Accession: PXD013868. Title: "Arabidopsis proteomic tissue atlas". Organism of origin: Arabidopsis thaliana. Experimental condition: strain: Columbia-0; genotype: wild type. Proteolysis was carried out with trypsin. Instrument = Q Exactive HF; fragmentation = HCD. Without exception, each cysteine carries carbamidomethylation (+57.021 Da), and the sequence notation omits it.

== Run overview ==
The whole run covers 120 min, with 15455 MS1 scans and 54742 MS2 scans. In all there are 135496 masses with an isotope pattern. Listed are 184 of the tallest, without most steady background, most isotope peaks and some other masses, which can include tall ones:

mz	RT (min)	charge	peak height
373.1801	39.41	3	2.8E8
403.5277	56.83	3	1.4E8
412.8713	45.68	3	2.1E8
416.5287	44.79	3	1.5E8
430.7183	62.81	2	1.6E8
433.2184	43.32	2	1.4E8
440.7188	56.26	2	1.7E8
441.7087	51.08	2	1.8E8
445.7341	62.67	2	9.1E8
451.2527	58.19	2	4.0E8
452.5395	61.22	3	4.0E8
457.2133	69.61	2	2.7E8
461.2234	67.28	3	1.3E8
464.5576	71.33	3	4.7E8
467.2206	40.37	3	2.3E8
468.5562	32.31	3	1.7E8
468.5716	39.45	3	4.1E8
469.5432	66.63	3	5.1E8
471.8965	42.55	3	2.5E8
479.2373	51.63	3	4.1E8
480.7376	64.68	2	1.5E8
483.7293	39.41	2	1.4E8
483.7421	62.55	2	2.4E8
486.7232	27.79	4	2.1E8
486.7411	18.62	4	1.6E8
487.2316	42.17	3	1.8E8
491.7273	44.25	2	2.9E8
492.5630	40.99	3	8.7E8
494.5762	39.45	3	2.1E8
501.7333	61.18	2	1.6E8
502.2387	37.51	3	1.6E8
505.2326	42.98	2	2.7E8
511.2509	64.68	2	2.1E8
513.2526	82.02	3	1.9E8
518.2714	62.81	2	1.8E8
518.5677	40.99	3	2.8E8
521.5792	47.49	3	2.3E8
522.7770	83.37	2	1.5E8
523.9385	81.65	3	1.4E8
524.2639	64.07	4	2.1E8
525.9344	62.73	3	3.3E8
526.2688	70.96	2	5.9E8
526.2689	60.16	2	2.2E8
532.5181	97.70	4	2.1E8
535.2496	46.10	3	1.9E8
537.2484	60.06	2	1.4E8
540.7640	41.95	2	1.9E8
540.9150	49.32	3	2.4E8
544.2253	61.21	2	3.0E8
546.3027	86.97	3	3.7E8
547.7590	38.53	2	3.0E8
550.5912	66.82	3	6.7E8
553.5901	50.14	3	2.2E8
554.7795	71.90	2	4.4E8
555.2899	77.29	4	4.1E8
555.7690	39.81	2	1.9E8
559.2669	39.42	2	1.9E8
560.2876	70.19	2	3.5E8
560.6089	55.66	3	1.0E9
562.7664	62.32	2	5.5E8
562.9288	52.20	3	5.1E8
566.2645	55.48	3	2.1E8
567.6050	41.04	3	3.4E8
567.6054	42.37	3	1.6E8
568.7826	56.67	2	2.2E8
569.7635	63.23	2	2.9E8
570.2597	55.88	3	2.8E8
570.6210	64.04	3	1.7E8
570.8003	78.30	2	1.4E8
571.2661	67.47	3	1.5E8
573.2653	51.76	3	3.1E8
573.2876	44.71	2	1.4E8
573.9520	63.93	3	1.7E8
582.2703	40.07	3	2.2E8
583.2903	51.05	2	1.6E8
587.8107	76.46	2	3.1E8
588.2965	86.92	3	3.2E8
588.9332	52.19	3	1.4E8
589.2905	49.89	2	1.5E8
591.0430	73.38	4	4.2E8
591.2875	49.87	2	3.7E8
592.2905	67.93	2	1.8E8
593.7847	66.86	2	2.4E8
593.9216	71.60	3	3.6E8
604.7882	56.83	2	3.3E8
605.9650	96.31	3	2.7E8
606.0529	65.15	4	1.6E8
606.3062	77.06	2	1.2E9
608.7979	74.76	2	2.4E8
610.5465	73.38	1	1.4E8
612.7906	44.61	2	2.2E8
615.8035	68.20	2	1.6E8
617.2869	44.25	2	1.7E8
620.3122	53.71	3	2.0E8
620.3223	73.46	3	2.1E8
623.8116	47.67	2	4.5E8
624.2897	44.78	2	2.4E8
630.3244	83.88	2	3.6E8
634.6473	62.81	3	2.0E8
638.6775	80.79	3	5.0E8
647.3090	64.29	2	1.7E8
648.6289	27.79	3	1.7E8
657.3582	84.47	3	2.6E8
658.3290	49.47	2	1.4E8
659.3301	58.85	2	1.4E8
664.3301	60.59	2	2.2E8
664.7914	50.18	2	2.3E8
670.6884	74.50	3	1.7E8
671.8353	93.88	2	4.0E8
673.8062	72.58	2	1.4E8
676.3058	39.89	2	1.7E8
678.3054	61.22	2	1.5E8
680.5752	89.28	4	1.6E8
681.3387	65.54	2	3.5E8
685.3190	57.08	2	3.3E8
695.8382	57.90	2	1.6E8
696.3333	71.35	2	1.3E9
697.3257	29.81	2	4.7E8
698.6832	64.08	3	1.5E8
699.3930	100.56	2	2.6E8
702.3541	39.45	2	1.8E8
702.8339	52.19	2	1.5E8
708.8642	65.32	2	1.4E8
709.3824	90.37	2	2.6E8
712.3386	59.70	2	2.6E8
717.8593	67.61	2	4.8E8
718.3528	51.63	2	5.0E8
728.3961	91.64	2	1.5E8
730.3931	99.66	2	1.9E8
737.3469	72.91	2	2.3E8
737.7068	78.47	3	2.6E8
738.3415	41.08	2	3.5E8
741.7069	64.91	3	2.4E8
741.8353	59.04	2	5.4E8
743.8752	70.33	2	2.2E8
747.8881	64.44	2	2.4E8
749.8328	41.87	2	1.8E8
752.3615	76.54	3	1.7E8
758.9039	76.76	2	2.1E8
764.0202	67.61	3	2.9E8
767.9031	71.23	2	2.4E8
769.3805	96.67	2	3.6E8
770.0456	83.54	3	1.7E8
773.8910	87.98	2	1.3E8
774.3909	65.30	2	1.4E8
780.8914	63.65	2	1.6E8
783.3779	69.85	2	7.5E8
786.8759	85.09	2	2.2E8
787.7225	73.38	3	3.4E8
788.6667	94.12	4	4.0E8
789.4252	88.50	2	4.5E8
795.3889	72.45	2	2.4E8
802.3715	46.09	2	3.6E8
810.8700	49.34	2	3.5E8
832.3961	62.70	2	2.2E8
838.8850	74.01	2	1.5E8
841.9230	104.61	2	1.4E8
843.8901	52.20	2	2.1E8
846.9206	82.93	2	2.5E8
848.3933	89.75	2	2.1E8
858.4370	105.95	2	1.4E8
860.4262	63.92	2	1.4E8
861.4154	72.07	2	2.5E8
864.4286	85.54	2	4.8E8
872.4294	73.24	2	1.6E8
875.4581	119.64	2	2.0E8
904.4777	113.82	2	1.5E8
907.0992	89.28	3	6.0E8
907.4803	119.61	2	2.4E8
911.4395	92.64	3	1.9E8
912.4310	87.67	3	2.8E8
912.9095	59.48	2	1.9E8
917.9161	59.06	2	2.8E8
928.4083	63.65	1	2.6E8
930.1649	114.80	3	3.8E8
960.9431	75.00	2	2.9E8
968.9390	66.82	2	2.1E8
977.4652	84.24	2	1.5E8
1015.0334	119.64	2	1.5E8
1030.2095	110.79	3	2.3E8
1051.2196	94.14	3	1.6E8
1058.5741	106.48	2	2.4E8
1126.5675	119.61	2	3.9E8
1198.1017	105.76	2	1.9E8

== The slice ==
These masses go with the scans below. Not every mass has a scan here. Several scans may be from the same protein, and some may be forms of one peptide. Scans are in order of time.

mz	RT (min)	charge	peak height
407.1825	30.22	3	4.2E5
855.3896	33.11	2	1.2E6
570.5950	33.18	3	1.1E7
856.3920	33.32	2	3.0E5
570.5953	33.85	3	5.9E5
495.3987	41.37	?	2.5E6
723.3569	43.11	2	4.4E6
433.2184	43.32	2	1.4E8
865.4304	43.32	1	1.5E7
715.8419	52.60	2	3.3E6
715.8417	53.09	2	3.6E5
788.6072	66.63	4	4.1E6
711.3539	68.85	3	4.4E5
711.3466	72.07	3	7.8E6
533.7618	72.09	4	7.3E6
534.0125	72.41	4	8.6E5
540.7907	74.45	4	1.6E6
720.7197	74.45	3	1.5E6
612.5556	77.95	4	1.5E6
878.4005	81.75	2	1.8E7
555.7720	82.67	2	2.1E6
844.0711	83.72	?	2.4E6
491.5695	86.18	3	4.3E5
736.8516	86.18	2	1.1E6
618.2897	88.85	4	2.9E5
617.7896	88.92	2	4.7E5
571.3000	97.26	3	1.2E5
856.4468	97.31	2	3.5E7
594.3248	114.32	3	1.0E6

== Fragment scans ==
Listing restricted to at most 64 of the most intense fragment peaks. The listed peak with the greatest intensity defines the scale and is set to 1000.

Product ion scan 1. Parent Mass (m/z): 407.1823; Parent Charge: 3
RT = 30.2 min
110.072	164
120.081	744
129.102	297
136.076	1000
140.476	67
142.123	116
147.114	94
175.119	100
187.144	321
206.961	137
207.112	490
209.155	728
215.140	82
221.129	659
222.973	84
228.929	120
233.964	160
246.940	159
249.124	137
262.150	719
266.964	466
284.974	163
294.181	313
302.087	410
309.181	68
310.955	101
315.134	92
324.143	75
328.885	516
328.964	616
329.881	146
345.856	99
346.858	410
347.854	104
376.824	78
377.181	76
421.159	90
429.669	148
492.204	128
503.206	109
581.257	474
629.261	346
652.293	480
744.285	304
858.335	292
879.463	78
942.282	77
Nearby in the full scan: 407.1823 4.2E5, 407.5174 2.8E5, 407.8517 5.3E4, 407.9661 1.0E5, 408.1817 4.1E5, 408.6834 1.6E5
Peak assignments: 175.119 (y1) | 262.150 (y2) | 377.181 (y3) | 492.204 (y4) | 629.261 (y5) | 315.134 (y5++) | 744.285 (y6) | 858.335 (y7) | 429.669 (y7++) | 503.206 (y8++) | 215.140 (b2) | 421.159 (y7-NH3++) | 187.144 (a2) | 110.072 (imm(H)) | 120.081 (imm(F))
First choice: ITFNN[Deamidated]HDDSR
Match confidence: fairly confident, 95%
Other contenders: ITFN[Deamidated]NHDDSR - doubtful, 5%
These differ only in where the modification sits.
Protein: Eukaryotic translation initiation factor isoform 4E (EIF(ISO)4E, O04663)

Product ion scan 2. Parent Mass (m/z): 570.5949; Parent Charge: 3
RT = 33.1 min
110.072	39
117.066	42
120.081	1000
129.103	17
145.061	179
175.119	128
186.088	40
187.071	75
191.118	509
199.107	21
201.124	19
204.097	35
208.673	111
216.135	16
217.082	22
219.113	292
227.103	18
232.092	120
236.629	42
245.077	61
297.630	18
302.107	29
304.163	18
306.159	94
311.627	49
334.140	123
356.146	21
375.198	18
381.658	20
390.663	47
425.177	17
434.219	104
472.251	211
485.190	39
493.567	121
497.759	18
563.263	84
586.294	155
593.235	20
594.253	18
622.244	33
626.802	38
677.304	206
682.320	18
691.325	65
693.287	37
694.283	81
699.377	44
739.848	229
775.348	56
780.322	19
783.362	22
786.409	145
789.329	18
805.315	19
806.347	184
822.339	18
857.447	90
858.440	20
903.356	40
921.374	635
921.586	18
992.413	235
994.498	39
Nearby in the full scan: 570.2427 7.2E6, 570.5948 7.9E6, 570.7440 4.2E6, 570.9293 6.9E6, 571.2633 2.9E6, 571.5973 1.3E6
Peak assignments: 175.119 (y1) | 304.163 (y2) | 375.198 (y3) | 472.251 (y4) | 236.629 (y4++) | 586.294 (y5) | 699.377 (y6) | 786.409 (y7) | 857.447 (y8) | 994.498 (y9) | 497.759 (y9++) | 626.802 (y11++) | 691.325 (y12++) | 739.848 (y13++) | 493.567 (y13+++) | 783.362 (y14++) | 145.061 (b2) | 232.092 (b3) | 682.320 (y12-H2O++) | 117.066 (a2) | 204.097 (a3) | 356.146 (internal PEE) | 425.177 (internal EHAS) | 485.190 (internal PEEE) | 622.244 (internal PEEEH) | 693.287 (internal PEEEHA) | 110.072 (imm(H))
First choice: SGSPEEEHASINPAER
Match confidence: confident, 99%
Other contenders: nothing close
Protein: Plant UBX domain-containing protein 8 (PUX8, F4JPR7)
Probably co-isolated: FADENEQMR [z=2] - 219.113 (b2) | 306.159 (y2) | 334.140 (b3) | 434.219 (y3) | 563.263 (y4) | 677.304 (y5) | 806.347 (y6) | 921.374 (y7) | 992.413 (y8)

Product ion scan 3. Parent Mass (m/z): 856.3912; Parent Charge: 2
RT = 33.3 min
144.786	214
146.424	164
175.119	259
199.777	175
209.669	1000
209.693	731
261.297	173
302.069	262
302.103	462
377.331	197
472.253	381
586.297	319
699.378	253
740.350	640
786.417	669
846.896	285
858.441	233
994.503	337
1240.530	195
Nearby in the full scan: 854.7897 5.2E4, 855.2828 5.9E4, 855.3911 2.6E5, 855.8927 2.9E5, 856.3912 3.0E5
Peak assignments: 175.119 (y1) | 472.253 (y4) | 586.297 (y5) | 699.378 (y6) | 786.417 (y7) | 994.503 (y9)
First choice: SGSPEEEHASINPAER via the M+2 peak
Match confidence: fairly confident, 90%
Other contenders: nothing close
Protein: Plant UBX domain-containing protein 8 (PUX8, F4JPR7)

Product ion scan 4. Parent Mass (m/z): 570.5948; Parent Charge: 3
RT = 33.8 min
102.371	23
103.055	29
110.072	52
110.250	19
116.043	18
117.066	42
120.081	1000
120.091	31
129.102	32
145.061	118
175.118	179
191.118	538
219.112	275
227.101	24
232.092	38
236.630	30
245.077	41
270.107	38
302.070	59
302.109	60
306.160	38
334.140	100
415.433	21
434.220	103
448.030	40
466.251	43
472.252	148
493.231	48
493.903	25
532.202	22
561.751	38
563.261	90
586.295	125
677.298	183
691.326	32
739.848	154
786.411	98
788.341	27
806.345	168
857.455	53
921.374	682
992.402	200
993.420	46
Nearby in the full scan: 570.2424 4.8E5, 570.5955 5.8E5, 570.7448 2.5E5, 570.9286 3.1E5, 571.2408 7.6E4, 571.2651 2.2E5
The same precursor as scan 2. Recurring here: scan 2's y1, y4, y4++, y5, y7, y8, y12++ and y13++.
Peak assignments: 175.118 (y1) | 472.252 (y4) | 236.630 (y4++) | 586.295 (y5) | 786.411 (y7) | 857.455 (y8) | 691.326 (y12++) | 739.848 (y13++) | 145.061 (b2) | 232.092 (b3) | 117.066 (a2) | 110.072 (imm(H))
First choice: SGSPEEEHASINPAER
Match confidence: confident, 99%
Other contenders: nothing close
Protein: Plant UBX domain-containing protein 8 (PUX8, F4JPR7)
Probably co-isolated: FADENEQMR [z=2] - 219.112 (b2) | 306.160 (y2) | 334.140 (b3) | 434.220 (y3) | 563.261 (y4) | 806.345 (y6) | 921.374 (y7)

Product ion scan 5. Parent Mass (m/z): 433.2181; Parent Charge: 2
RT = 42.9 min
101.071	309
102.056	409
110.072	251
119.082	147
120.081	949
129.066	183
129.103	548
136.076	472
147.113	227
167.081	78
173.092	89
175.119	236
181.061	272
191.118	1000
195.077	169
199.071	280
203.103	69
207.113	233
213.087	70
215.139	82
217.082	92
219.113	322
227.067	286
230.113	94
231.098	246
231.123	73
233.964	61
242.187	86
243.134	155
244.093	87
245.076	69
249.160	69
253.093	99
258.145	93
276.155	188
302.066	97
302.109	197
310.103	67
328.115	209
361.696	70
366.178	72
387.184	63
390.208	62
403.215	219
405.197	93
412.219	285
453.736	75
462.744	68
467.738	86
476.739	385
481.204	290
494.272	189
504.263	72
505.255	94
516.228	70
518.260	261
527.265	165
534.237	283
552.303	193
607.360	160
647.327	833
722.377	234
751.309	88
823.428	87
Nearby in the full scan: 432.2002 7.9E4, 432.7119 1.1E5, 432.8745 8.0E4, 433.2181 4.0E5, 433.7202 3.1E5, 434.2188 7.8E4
Peak assignments: 147.113 (y1) | 276.155 (y2) | 405.197 (y3) | 534.237 (y4) | 647.327 (y5) | 219.113 (b2) | 129.103 (y1-H2O) | 258.145 (y2-H2O) | 387.184 (y3-H2O) | 516.228 (y4-H2O) | 191.118 (a2) | 102.056 (imm(E)) | 120.081 (imm(F))
First choice: AFLEEEK
Match confidence: confident, 99%
Other contenders: nothing close
Protein: Plant UBX domain-containing protein 8 (PUX8, F4JPR7)

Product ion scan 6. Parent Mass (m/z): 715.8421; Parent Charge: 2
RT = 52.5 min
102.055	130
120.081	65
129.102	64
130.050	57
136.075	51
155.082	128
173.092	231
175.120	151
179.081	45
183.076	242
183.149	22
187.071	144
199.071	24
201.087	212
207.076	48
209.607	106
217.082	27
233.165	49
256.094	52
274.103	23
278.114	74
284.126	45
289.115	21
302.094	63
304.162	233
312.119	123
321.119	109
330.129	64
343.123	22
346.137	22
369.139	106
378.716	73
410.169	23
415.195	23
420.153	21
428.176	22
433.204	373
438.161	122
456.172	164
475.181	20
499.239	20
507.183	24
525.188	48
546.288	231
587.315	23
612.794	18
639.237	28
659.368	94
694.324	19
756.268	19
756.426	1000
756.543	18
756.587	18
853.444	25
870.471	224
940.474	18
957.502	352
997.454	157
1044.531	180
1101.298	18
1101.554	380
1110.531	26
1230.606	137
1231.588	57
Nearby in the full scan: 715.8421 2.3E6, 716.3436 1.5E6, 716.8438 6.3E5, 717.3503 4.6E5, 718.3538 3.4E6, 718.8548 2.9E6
Peak assignments: 175.120 (y1) | 304.162 (y2) | 433.204 (y3) | 546.288 (y4) | 659.368 (y5) | 756.426 (y6) | 378.716 (y6++) | 870.471 (y7) | 957.502 (y8) | 1044.531 (y9) | 1101.554 (y10) | 1230.606 (y11) | 201.087 (b2) | 330.129 (b3) | 415.195 (y3-H2O) | 853.444 (y7-NH3) | 940.474 (y8-NH3) | 183.076 (b2-H2O) | 312.119 (b3-H2O) | 369.139 (b4-H2O) | 456.172 (b5-H2O) | 102.055 (a1) | 173.092 (a2) | 187.071 (internal EG) | 256.094 (internal EGS-H2O) | 274.103 (internal EGS) | 289.115 (internal SSN) | 346.137 (internal GSSN)
First choice: EAEGSSNPLLEER
Match confidence: confident, 99%
Other contenders: nothing close
Protein: Plant UBX domain-containing protein 8 (PUX8, F4JPR7)

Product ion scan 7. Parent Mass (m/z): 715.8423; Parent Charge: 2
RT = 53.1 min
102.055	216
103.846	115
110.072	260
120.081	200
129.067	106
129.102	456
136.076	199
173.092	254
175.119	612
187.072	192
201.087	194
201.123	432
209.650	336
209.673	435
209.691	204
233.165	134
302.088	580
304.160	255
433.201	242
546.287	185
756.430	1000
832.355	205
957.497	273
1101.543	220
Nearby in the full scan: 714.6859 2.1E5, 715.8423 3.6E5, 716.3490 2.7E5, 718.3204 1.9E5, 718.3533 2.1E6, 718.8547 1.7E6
The same precursor as scan 6. Recurring here: scan 6's b2, y1, y2, y3, y4, y6, y8 and y10.
Peak assignments: 175.119 (y1) | 304.160 (y2) | 433.201 (y3) | 546.287 (y4) | 756.430 (y6) | 957.497 (y8) | 1101.543 (y10) | 201.087 (b2) | 102.055 (a1) | 173.092 (a2) | 187.072 (internal EG)
First choice: EAEGSSNPLLEER
Match confidence: confident, 99%
Other contenders: nothing close
Protein: Plant UBX domain-containing protein 8 (PUX8, F4JPR7)

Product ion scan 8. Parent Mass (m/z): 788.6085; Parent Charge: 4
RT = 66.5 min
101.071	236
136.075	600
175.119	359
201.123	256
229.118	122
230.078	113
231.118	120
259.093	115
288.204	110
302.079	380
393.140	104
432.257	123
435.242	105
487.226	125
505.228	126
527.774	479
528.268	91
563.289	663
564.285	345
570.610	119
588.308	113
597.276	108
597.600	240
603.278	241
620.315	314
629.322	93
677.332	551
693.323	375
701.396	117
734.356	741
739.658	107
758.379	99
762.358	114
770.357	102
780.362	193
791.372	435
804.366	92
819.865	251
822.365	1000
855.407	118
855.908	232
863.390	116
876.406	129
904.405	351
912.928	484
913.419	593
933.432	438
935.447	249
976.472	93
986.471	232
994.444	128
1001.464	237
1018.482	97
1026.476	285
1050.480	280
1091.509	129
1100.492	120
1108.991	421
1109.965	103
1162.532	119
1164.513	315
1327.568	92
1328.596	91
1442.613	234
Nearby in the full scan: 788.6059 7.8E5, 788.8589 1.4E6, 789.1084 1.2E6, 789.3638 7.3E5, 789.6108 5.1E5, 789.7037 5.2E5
Peak assignments: 175.119 (y1) | 288.204 (y2) | 435.242 (y3) | 564.285 (y4) | 693.323 (y5) | 822.365 (y6) | 935.447 (y7) | 1050.480 (y8) | 1164.513 (y9) | 1327.568 (y10) | 1442.613 (y11) | 487.226 (b4) | 527.774 (b10++) | 563.289 (b11++) | 620.315 (b12++) | 677.332 (b13++) | 734.356 (b14++) | 791.372 (b15++) | 855.407 (b16++) | 570.610 (b16+++) | 912.928 (b17++) | 994.444 (b18++) | 1108.991 (b20++) | 739.658 (b20+++) | 863.390 (b23+++) | 629.322 (y5-CH4SO) | 804.366 (y6-H2O) | 904.405 (b17-NH3++) | 1100.492 (b20-NH3++) | 201.123 (internal DI-CO) | 229.118 (internal DI) | 230.078 (internal ND) | 259.093 (internal EE) | 393.140 (internal DYN) | 101.071 (imm(Q)) | 136.075 (imm(Y)) | 855.908 (b16++ M+1)
First choice: SRQDRPAGSVANNNNQDYNDIEEEM[Oxidation]IR
Match confidence: confident, 99%
Other contenders: nothing close
Protein: Plant UBX domain-containing protein 8 (PUX8, F4JPR7)

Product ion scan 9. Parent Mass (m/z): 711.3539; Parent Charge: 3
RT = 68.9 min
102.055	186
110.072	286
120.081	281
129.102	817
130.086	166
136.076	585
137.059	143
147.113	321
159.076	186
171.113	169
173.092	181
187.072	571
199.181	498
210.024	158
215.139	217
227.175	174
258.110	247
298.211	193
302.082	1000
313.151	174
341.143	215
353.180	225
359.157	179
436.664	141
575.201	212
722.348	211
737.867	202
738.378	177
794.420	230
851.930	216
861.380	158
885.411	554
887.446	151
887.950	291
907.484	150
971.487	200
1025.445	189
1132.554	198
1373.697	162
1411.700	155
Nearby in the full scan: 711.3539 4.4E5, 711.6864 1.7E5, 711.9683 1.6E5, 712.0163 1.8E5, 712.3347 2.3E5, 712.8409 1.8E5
Peak assignments: 147.113 (y1) | 1132.554 (y10) | 1373.697 (y13) | 737.867 (y14++) | 794.420 (y15++) | 851.930 (y16++) | 887.446 (y17++) | 187.072 (b2) | 258.110 (b3) | 359.157 (b4) | 129.102 (y1-H2O) | 130.086 (y1-NH3) | 341.143 (b4-H2O) | 159.076 (a2) | 102.055 (imm(E)) | 887.950 (y17++ M+1)
First choice: ADATADLTGAIEAGNKEDIEK
Match confidence: fairly confident, 90%
Other contenders: nothing close
Protein: Flap endonuclease 1 (FEN1, O65251)

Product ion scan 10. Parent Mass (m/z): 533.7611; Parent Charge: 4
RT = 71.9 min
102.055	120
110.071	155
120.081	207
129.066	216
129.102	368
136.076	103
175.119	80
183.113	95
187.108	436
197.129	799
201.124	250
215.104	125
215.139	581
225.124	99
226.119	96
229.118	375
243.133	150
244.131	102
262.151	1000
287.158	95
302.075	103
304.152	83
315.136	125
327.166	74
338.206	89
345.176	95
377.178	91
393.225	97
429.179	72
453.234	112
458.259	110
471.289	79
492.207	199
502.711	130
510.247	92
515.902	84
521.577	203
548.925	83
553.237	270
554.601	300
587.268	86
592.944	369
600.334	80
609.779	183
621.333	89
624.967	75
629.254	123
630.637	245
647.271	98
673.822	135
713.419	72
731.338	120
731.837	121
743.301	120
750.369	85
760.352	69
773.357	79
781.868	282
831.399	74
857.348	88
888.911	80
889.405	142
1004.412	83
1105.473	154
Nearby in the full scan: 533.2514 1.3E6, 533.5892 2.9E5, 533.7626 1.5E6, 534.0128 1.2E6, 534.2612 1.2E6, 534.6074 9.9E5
Relative to scan 1, the neutral mass is about 912.49 Da heavier. The peaks in common include that scan's y1, y2, y3, y4 and y5++.
Peak assignments: 175.119 (y1) | 262.151 (y2) | 377.178 (y3) | 492.207 (y4) | 315.136 (y5++) | 743.301 (y6) | 857.348 (y7) | 429.179 (y7++) | 1004.412 (y8) | 502.711 (y8++) | 1105.473 (y9) | 553.237 (y9++) | 609.779 (y10++) | 673.822 (y11++) | 731.338 (y12++) | 781.868 (y13++) | 521.577 (y13+++) | 831.399 (y14++) | 554.601 (y14+++) | 888.911 (y15++) | 592.944 (y15+++) | 630.637 (y16+++) | 243.133 (b2) | 773.357 (y13-NH3++) | 225.124 (b2-H2O) | 338.206 (b3-H2O) | 453.234 (b4-H2O) | 102.055 (a1) | 215.139 (a2) | 183.113 (internal VT-H2O) | 187.108 (internal DV-CO) | 201.124 (internal VT) | 215.104 (internal DV) | 229.118 (internal LD) | 244.131 (internal DK) | 327.166 (internal TDK-H2O) | 345.176 (internal TDK) | 458.259 (internal TDKI) | 110.071 (imm(H)) | 120.081 (imm(F)) | 731.837 (y12++ M+1) | 889.405 (y15++ M+1)
First choice: EILDVTDKITFNNHDDSR
Match confidence: confident, 99%
Other contenders: nothing close
Protein: Eukaryotic translation initiation factor isoform 4E (EIF(ISO)4E, O04663)
Probably co-isolated: KEEEMIELEGPLGK [z=3] - 471.289 (y5) | 600.334 (y6) | 647.271 (b5) | 713.419 (y7) | 760.352 (b6)

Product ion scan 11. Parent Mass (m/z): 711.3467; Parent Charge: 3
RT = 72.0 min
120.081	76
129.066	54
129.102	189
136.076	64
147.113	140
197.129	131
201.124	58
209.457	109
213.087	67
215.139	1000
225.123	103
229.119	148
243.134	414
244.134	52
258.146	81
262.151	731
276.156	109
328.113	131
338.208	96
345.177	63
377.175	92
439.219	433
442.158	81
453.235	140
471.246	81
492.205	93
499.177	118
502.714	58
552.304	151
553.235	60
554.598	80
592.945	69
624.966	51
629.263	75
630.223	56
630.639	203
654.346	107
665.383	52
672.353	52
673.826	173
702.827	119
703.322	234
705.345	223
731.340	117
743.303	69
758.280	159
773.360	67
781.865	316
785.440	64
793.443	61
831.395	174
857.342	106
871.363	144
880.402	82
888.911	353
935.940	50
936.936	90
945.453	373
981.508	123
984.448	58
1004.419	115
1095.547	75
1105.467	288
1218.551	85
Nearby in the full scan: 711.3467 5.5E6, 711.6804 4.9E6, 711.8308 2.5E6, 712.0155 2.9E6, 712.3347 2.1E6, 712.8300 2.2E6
The same neutral mass as scan 10, in a different charge state and at about the same time. Recurring here: scan 10's y9++, y11++, y12++, y13++, y14++, y15++, y15+++ and y16+++.
Peak assignments: 262.151 (y2) | 377.175 (y3) | 492.205 (y4) | 629.263 (y5) | 743.303 (y6) | 857.342 (y7) | 1004.419 (y8) | 502.714 (y8++) | 1105.467 (y9) | 553.235 (y9++) | 1218.551 (y10) | 673.826 (y11++) | 731.340 (y12++) | 781.865 (y13++) | 831.395 (y14++) | 888.911 (y15++) | 592.945 (y15+++) | 945.453 (y16++) | 630.639 (y16+++) | 243.134 (b2) | 471.246 (b4) | 935.940 (b16++) | 880.402 (y15-NH3++) | 936.936 (y16-NH3++) | 225.123 (b2-H2O) | 338.208 (b3-H2O) | 453.235 (b4-H2O) | 552.304 (b5-H2O) | 215.139 (a2) | 705.345 (precursor-H2O+++) | 201.124 (internal VT) | 229.119 (internal LD) | 345.177 (internal TDK) | 120.081 (imm(F))
First choice: EILDVTDKITFNNHDDSR
Match confidence: confident, 99%
Other contenders: nothing close
Protein: Eukaryotic translation initiation factor isoform 4E (EIF(ISO)4E, O04663)

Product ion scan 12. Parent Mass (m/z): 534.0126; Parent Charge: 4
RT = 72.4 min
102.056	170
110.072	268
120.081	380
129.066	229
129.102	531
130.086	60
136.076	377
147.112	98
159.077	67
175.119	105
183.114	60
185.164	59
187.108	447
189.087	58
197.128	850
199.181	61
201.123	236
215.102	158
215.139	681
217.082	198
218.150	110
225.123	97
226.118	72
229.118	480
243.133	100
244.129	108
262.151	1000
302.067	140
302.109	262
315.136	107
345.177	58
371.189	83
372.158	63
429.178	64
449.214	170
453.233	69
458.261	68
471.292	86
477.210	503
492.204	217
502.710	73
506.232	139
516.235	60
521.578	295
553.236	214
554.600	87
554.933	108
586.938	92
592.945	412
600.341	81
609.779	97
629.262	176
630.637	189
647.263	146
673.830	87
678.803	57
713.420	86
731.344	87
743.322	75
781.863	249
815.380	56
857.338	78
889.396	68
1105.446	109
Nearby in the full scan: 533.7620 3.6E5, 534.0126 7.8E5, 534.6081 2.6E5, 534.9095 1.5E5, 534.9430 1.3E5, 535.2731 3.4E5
Peak assignments: 175.119 (y1) | 262.151 (y2) | 492.204 (y4) | 629.262 (y5) | 315.136 (y5++) | 372.158 (y6++) | 857.338 (y7) | 429.178 (y7++) | 502.710 (y8++) | 553.236 (y9++) | 609.779 (y10++) | 673.830 (y11++) | 731.344 (y12++) | 781.863 (y13++) | 521.578 (y13+++) | 554.600 (y14+++) | 592.945 (y15+++) | 630.637 (y16+++) | 243.133 (b2) | 225.123 (b2-H2O) | 453.233 (b4-H2O) | 102.056 (a1) | 215.139 (a2) | 183.114 (internal VT-H2O) | 187.108 (internal DV-CO) | 189.087 (internal TD-CO) | 201.123 (internal VT) | 215.102 (internal DV) | 217.082 (internal TD) | 229.118 (internal LD) | 244.129 (internal DK) | 345.177 (internal TDK) | 458.261 (internal TDKI) | 477.210 (internal TFNN) | 110.072 (imm(H)) | 120.081 (imm(F)) | 554.933 (y14+++ M+1)
First choice: EILDVTDKITFNNHDDSR via the M+1 peak
Match confidence: confident, 99%
Other contenders: nothing close
Protein: Eukaryotic translation initiation factor isoform 4E (EIF(ISO)4E, O04663)

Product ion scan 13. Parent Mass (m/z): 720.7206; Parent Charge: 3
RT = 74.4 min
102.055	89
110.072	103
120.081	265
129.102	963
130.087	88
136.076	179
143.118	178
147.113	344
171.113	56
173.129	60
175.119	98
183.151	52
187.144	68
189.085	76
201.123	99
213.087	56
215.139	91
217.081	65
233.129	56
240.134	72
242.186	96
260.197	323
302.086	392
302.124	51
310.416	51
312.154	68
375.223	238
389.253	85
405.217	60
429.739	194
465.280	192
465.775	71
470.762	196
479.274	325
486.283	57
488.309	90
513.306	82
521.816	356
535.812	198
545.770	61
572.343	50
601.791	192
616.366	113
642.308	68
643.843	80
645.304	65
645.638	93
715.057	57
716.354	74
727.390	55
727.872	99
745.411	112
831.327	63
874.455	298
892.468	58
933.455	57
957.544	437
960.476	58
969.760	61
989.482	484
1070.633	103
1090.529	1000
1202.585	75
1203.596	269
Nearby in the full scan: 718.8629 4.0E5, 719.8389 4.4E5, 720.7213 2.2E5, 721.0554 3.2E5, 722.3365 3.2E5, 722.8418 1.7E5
Peak assignments: 147.113 (y1) | 260.197 (y2) | 375.223 (y3) | 488.309 (y4) | 616.366 (y5) | 745.411 (y6) | 874.455 (y7) | 989.482 (y8) | 1090.529 (y9) | 545.770 (y9++) | 1203.596 (y10) | 242.186 (b2) | 389.253 (b3) | 429.739 (b7++) | 957.544 (b8) | 479.274 (b8++) | 1070.633 (b9) | 535.812 (b9++) | 129.102 (y1-H2O) | 130.087 (y1-NH3) | 727.390 (y6-H2O) | 470.762 (b8-NH3++) | 187.144 (internal IT-CO) | 189.085 (internal TD-CO) | 213.087 (internal PD) | 215.139 (internal IT) | 217.081 (internal TD) | 312.154 (internal PDV) | 102.055 (imm(E)) | 120.081 (imm(F))
First choice: KLFKEPDVITDEEQLDIK
Match confidence: confident, 99%
Other contenders: nothing close
Protein: Flap endonuclease 1 (FEN1, O65251)

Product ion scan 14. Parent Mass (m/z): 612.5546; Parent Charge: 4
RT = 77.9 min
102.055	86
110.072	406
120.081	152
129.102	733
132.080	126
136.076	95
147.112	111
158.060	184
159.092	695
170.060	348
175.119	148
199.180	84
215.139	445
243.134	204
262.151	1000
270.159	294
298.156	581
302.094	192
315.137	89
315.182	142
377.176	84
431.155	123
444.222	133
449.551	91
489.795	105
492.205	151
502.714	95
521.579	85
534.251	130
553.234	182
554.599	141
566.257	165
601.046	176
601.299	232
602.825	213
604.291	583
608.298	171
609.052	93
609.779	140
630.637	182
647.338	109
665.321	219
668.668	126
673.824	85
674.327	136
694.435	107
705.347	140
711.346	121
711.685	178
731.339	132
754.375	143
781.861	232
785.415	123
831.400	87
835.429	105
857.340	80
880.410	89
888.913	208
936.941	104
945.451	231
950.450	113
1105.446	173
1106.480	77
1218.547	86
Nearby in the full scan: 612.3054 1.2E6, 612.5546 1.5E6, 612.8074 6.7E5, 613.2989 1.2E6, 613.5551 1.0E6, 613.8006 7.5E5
Peak assignments: 175.119 (y1) | 262.151 (y2) | 377.176 (y3) | 492.205 (y4) | 315.137 (y5++) | 857.340 (y7) | 502.714 (y8++) | 1105.446 (y9) | 553.234 (y9++) | 1218.547 (y10) | 609.779 (y10++) | 673.824 (y11++) | 449.551 (y11+++) | 731.339 (y12++) | 781.861 (y13++) | 521.579 (y13+++) | 831.400 (y14++) | 554.599 (y14+++) | 888.913 (y15++) | 945.451 (y16++) | 630.637 (y16+++) | 711.346 (y18+++) | 315.182 (b2) | 444.222 (b3) | 785.415 (b6) | 665.321 (y11-NH3++) | 880.410 (y15-NH3++) | 936.941 (y16-NH3++) | 298.156 (b2-NH3) | 215.139 (internal IT) | 243.134 (internal EI) | 102.055 (imm(E)) | 110.072 (imm(H)) | 120.081 (imm(F)) | 159.092 (imm(W)) | 674.327 (y11++ M+1) | 711.685 (y18+++ M+1)
First choice: WKEILDVTDKITFNNHDDSR via the M+1 peak
Match confidence: confident, 99%
Other contenders: nothing close
Protein: Eukaryotic translation initiation factor isoform 4E (EIF(ISO)4E, O04663)

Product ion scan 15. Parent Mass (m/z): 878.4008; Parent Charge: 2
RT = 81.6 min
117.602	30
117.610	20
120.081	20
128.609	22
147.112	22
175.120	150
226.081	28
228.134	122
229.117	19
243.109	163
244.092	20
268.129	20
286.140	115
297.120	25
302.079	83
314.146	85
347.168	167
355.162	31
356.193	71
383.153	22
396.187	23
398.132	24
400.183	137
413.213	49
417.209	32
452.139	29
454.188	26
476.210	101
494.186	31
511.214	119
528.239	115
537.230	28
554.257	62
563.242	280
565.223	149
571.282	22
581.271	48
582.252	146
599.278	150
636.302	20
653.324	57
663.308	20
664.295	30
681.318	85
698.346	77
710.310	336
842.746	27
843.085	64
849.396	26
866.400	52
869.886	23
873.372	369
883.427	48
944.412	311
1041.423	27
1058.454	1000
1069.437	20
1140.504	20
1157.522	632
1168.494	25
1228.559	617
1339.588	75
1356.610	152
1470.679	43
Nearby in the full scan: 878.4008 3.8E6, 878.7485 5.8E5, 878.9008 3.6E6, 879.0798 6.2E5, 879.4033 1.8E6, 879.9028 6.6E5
Peak assignments: 175.120 (y1) | 347.168 (y3) | 476.210 (y4) | 563.242 (y5) | 710.310 (y6) | 873.372 (y7) | 944.412 (y8) | 1058.454 (y9) | 1157.522 (y10) | 1228.559 (y11) | 1356.610 (y12) | 286.140 (b3) | 400.183 (b4) | 528.239 (b5) | 599.278 (b6) | 698.346 (b7) | 883.427 (b9) | 1041.423 (y9-NH3) | 1140.504 (y10-NH3) | 1339.588 (y12-NH3) | 268.129 (b3-H2O) | 383.153 (b4-NH3) | 511.214 (b5-NH3) | 581.271 (b6-H2O) | 582.252 (b6-NH3) | 681.318 (b7-NH3) | 866.400 (b9-NH3) | 571.282 (a6) | 869.886 (precursor-NH3++) | 228.134 (internal LN) | 229.117 (internal DL) | 243.109 (internal NQ) | 314.146 (internal NQA) | 356.193 (internal LNQ) | 413.213 (internal NQAV) | 120.081 (imm(F))
First choice: GDLNQAVNAYFSEGDR
Match confidence: confident, 99%
Other contenders: nothing close
Protein: Plant UBX domain-containing protein 8 (PUX8, F4JPR7)

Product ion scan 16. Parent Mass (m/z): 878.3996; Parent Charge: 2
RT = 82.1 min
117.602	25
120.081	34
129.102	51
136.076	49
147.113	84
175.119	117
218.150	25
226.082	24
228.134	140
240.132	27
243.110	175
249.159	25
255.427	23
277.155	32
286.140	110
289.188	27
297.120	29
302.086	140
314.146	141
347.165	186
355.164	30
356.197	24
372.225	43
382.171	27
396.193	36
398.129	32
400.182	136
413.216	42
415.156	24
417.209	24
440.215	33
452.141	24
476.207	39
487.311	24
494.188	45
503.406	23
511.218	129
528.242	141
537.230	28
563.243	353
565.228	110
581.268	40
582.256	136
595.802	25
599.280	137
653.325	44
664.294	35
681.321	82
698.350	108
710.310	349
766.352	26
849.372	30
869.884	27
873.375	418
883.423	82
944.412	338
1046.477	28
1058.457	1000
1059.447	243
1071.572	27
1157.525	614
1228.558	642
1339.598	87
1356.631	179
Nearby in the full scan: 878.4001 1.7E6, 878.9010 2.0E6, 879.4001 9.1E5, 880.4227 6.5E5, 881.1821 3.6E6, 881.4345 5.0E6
The same precursor as scan 15. Recurring here: that scan's y5, y6, y7, y8, y9, y10, y11 and y12.
Peak assignments: 175.119 (y1) | 347.165 (y3) | 476.207 (y4) | 563.243 (y5) | 710.310 (y6) | 873.375 (y7) | 944.412 (y8) | 1058.457 (y9) | 1157.525 (y10) | 1228.558 (y11) | 1356.631 (y12) | 286.140 (b3) | 400.182 (b4) | 528.242 (b5) | 599.280 (b6) | 698.350 (b7) | 883.423 (b9) | 1339.598 (y12-NH3) | 382.171 (b4-H2O) | 511.218 (b5-NH3) | 581.268 (b6-H2O) | 582.256 (b6-NH3) | 681.321 (b7-NH3) | 869.884 (precursor-NH3++) | 228.134 (internal LN) | 243.110 (internal NQ) | 314.146 (internal NQA) | 413.216 (internal NQAV) | 120.081 (imm(F)) | 136.076 (imm(Y))
First choice: GDLNQAVNAYFSEGDR
Match confidence: confident, 99%
Other contenders: nothing close
Protein: Plant UBX domain-containing protein 8 (PUX8, F4JPR7)

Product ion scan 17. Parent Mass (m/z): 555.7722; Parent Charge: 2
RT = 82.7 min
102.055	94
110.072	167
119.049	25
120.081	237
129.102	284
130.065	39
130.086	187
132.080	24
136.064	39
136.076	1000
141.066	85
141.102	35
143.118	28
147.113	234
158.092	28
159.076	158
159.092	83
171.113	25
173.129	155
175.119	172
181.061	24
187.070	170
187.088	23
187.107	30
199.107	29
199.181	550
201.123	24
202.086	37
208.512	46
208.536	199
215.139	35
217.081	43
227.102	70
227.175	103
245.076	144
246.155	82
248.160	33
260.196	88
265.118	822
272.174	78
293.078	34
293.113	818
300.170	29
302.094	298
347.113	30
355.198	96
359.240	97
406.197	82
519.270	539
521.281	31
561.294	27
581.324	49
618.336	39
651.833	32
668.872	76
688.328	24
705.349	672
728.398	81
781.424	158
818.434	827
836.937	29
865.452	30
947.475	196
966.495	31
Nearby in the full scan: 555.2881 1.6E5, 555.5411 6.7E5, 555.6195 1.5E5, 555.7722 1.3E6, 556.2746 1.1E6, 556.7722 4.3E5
Peak assignments: 175.119 (y1) | 246.155 (y2) | 359.240 (y3) | 519.270 (y4) | 705.349 (y5) | 818.434 (y6) | 947.475 (y7) | 293.113 (b2) | 406.197 (b3) | 158.092 (y1-NH3) | 688.328 (y5-NH3) | 265.118 (a2) | 272.174 (internal LW-CO) | 300.170 (internal LW) | 102.055 (imm(E)) | 136.076 (imm(Y)) | 159.092 (imm(W))
First choice: YELWCIAR
Match confidence: confident, 99%
Other contenders: nothing close
Protein: Protein KTI12 homolog (KTI12, Q9LMH0)

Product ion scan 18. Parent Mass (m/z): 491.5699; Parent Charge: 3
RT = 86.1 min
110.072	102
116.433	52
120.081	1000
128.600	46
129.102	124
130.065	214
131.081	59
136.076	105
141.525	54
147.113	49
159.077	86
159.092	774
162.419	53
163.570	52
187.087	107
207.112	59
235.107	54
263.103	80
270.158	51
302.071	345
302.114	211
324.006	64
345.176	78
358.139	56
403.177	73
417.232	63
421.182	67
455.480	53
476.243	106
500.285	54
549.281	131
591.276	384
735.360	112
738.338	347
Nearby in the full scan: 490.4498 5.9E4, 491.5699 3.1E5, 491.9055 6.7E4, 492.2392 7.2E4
Peak assignments: 147.113 (y1) | 476.243 (y4) | 591.276 (y5) | 738.338 (y6) | 549.281 (b4) | 735.360 (b5) | 129.102 (y1-H2O) | 345.176 (y3-NH3) | 207.112 (internal SF-CO) | 235.107 (internal SF) | 263.103 (internal FD) | 120.081 (imm(F)) | 159.092 (imm(W))
First choice: KWSFWFDNQSK
Match confidence: confident, 99%
Other contenders: nothing close
Protein: Eukaryotic translation initiation factor isoform 4E (EIF(ISO)4E, O04663)

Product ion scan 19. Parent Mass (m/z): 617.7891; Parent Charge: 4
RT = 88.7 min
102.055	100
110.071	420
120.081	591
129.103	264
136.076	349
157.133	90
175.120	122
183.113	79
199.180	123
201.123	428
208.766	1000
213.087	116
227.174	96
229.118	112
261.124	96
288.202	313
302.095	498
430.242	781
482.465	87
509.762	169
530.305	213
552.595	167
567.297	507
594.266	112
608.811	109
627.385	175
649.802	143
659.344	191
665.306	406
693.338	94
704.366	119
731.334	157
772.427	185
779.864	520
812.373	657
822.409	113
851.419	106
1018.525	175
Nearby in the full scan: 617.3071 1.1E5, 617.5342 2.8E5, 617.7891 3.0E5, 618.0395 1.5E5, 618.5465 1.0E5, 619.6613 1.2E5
Peak assignments: 175.120 (y1) | 430.242 (y4) | 567.297 (y5) | 704.366 (y6) | 851.419 (y7) | 649.802 (y11++) | 731.334 (y12++) | 779.864 (y13++) | 552.595 (y14+++) | 229.118 (b2) | 594.266 (b5) | 665.306 (b6) | 812.373 (b7) | 201.123 (a2) | 261.124 (internal PY) | 102.055 (imm(E)) | 110.071 (imm(H)) | 120.081 (imm(F)) | 136.076 (imm(Y))
First choice: DLPHMAFPPYGENFFHHPTGR via the M+1 peak
Match confidence: confident, 99%
Other contenders: nothing close
Protein: GDSL esterase/lipase At1g28580 (At1g28580, Q9FXJ2)

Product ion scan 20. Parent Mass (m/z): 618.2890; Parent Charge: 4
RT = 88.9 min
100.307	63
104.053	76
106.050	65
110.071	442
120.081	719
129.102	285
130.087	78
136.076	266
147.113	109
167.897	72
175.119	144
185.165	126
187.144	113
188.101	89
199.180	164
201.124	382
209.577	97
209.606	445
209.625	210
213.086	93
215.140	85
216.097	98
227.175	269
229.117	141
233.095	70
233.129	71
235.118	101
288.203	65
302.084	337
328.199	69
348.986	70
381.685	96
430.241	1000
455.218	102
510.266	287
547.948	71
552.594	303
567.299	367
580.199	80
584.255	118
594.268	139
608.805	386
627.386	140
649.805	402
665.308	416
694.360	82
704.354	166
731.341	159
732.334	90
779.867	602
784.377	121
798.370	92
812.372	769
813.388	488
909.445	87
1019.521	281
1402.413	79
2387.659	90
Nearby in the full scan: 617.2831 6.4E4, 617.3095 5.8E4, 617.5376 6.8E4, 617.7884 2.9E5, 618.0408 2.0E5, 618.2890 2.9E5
Peak assignments: 175.119 (y1) | 430.241 (y4) | 567.299 (y5) | 704.354 (y6) | 649.805 (y11++) | 731.341 (y12++) | 779.867 (y13++) | 552.594 (y14+++) | 229.117 (b2) | 594.268 (b5) | 665.308 (b6) | 812.372 (b7) | 909.445 (b8) | 455.218 (b8++) | 201.124 (a2) | 784.377 (a7) | 235.118 (internal PH) | 104.053 (imm(M)) | 110.071 (imm(H)) | 120.081 (imm(F)) | 136.076 (imm(Y))
First choice: DLPHMAFPPYGENFFHHPTGR via the M+3 peak
Match confidence: confident, 99%
Other contenders: nothing close
Protein: GDSL esterase/lipase At1g28580 (At1g28580, Q9FXJ2)

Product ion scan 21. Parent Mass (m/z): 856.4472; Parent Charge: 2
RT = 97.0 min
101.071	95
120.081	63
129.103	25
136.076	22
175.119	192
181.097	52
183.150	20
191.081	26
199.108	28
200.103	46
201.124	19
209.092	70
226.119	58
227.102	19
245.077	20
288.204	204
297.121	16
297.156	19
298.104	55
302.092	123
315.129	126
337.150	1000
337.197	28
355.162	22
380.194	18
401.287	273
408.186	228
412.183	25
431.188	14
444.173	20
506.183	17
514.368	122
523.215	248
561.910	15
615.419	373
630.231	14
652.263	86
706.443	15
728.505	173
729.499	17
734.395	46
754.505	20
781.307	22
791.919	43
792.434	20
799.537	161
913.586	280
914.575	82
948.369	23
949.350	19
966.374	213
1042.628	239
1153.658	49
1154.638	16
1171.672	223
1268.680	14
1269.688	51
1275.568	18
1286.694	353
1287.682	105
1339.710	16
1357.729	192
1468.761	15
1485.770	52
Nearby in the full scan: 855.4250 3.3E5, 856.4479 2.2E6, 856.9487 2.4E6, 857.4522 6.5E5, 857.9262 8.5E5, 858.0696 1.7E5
Peak assignments: 175.119 (y1) | 288.204 (y2) | 401.287 (y3) | 514.368 (y4) | 615.419 (y5) | 728.505 (y6) | 799.537 (y7) | 913.586 (y8) | 1042.628 (y9) | 1171.672 (y10) | 1286.694 (y11) | 1357.729 (y12) | 1485.770 (y13) | 791.919 (y14++) | 227.102 (b2) | 355.162 (b3) | 1153.658 (y10-H2O) | 1154.638 (y10-NH3) | 1268.680 (y11-H2O) | 1269.688 (y11-NH3) | 1339.710 (y12-H2O) | 1468.761 (y13-NH3) | 734.395 (y13-H2O++) | 209.092 (b2-H2O) | 337.150 (b3-H2O) | 408.186 (b4-H2O) | 523.215 (b5-H2O) | 652.263 (b6-H2O) | 781.307 (b7-H2O) | 966.374 (b9-H2O) | 199.108 (a2) | 200.103 (internal QA) | 226.119 (internal PQ) | 245.077 (internal DE) | 297.156 (internal PQA) | 315.129 (internal QAD) | 412.183 (internal PQAD) | 444.173 (internal QADE) | 101.071 (imm(Q))
First choice: EPQADEENAITLLIR
Match confidence: confident, 99%
Other contenders: nothing close
Protein: Plant UBX domain-containing protein 8 (PUX8, F4JPR7)

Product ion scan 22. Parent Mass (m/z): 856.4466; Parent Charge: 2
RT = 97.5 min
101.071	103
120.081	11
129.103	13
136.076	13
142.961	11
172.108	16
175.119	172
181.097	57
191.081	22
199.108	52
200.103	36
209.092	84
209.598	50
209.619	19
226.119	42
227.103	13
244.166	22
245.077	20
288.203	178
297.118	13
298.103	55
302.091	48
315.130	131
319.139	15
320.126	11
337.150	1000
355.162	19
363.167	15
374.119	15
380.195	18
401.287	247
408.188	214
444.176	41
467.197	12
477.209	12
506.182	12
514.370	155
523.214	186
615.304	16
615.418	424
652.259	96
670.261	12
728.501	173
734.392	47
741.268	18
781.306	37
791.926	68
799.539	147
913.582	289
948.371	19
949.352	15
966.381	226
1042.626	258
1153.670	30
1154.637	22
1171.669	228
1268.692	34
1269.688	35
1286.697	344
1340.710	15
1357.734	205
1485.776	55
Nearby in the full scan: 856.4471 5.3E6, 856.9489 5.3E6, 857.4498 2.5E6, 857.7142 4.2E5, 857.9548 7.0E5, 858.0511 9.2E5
The same precursor as scan 21. Shared peaks include scan 21's y7, y8, y9, y10, y11, y12, y13 and y14++.
Peak assignments: 175.119 (y1) | 288.203 (y2) | 401.287 (y3) | 514.370 (y4) | 615.418 (y5) | 728.501 (y6) | 799.539 (y7) | 913.582 (y8) | 1042.626 (y9) | 1171.669 (y10) | 1286.697 (y11) | 1357.734 (y12) | 1485.776 (y13) | 791.926 (y14++) | 227.103 (b2) | 355.162 (b3) | 670.261 (b6) | 1154.637 (y10-NH3) | 1268.692 (y11-H2O) | 1340.710 (y12-NH3) | 734.392 (y13-H2O++) | 209.092 (b2-H2O) | 337.150 (b3-H2O) | 408.188 (b4-H2O) | 523.214 (b5-H2O) | 652.259 (b6-H2O) | 781.306 (b7-H2O) | 966.381 (b9-H2O) | 199.108 (a2) | 172.108 (internal QA-CO) | 200.103 (internal QA) | 226.119 (internal PQ) | 245.077 (internal DE) | 315.130 (internal QAD) | 374.119 (internal DEE) | 444.176 (internal QADE) | 101.071 (imm(Q)) | 1269.688 (y11-H2O M+1)
First choice: EPQADEENAITLLIR
Match confidence: confident, 99%
Other contenders: nothing close
Protein: Plant UBX domain-containing protein 8 (PUX8, F4JPR7)

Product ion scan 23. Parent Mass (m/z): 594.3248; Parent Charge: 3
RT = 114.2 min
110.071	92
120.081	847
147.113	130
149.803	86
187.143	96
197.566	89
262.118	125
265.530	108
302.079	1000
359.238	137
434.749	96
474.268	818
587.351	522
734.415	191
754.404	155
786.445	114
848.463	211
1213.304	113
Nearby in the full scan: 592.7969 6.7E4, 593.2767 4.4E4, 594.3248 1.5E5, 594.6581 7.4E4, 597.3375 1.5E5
Peak assignments: 359.238 (y3) | 474.268 (y4) | 587.351 (y5) | 734.415 (y6) | 848.463 (y7) | 786.445 (b7) | 262.118 (internal FN) | 120.081 (imm(F))
First choice: SDKLQTLFNFIDIAR
Match confidence: fairly confident, 90%
Other contenders: nothing close
Protein: Plant UBX domain-containing protein 8 (PUX8, F4JPR7)

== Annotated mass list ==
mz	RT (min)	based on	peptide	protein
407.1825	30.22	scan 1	ITFNN[Deamidated]HDDSR (site uncertain)	EIF(ISO)4E
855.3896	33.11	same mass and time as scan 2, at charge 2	SGSPEEEHASINPAER	PUX8
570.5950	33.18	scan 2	SGSPEEEHASINPAER	PUX8
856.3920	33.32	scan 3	SGSPEEEHASINPAER via the M+2 peak	PUX8
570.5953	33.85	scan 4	SGSPEEEHASINPAER	PUX8
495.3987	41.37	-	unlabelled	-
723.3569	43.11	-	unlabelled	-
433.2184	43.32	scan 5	AFLEEEK	PUX8
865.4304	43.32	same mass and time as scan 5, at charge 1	AFLEEEK	PUX8
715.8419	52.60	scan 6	EAEGSSNPLLEER	PUX8
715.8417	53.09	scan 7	EAEGSSNPLLEER	PUX8
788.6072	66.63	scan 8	SRQDRPAGSVANNNNQDYNDIEEEM[Oxidation]IR	PUX8
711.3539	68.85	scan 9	ADATADLTGAIEAGNKEDIEK	FEN1
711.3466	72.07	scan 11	EILDVTDKITFNNHDDSR	EIF(ISO)4E
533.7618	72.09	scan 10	EILDVTDKITFNNHDDSR	EIF(ISO)4E
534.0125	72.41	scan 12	EILDVTDKITFNNHDDSR via the M+1 peak	EIF(ISO)4E
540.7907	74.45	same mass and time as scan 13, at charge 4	KLFKEPDVITDEEQLDIK	FEN1
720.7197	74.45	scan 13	KLFKEPDVITDEEQLDIK	FEN1
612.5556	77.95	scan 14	WKEILDVTDKITFNNHDDSR via the M+1 peak	EIF(ISO)4E
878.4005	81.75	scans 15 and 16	GDLNQAVNAYFSEGDR	PUX8
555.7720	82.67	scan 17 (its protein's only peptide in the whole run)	YELWCIAR	KTI12 (rests on one peptide)
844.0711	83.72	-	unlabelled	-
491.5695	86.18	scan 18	KWSFWFDNQSK	EIF(ISO)4E
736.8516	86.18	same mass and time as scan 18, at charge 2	KWSFWFDNQSK	EIF(ISO)4E
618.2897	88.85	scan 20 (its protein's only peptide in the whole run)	DLPHMAFPPYGENFFHHPTGR via the M+3 peak	At1g28580 (rests on one peptide)
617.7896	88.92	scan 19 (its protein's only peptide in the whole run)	DLPHMAFPPYGENFFHHPTGR via the M+1 peak	At1g28580 (rests on one peptide)
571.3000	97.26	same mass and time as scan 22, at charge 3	EPQADEENAITLLIR	PUX8
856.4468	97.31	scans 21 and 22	EPQADEENAITLLIR	PUX8
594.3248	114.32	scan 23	SDKLQTLFNFIDIAR	PUX8

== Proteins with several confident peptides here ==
- Scans 1, 10, 11, 12, 14 and 18: 4 peptides of Eukaryotic translation initiation factor isoform 4E (EIF(ISO)4E, O04663). These scans cover residues 31-41 and 173-192 of its 198 residues.
- Scans 2, 3, 4, 5, 6, 7, 8, 15, 16, 21, 22 and 23: 7 peptides of Plant UBX domain-containing protein 8 (PUX8, F4JPR7). These scans cover residues 32-47, 178-204, 213-225, 326-341, 442-448, 478-492 and 506-520 of its 564 residues.
- Scans 9 and 13: 2 peptides of Flap endonuclease 1 (FEN1, O65251). These scans cover residues 106-126 and 282-299 of its 383 residues.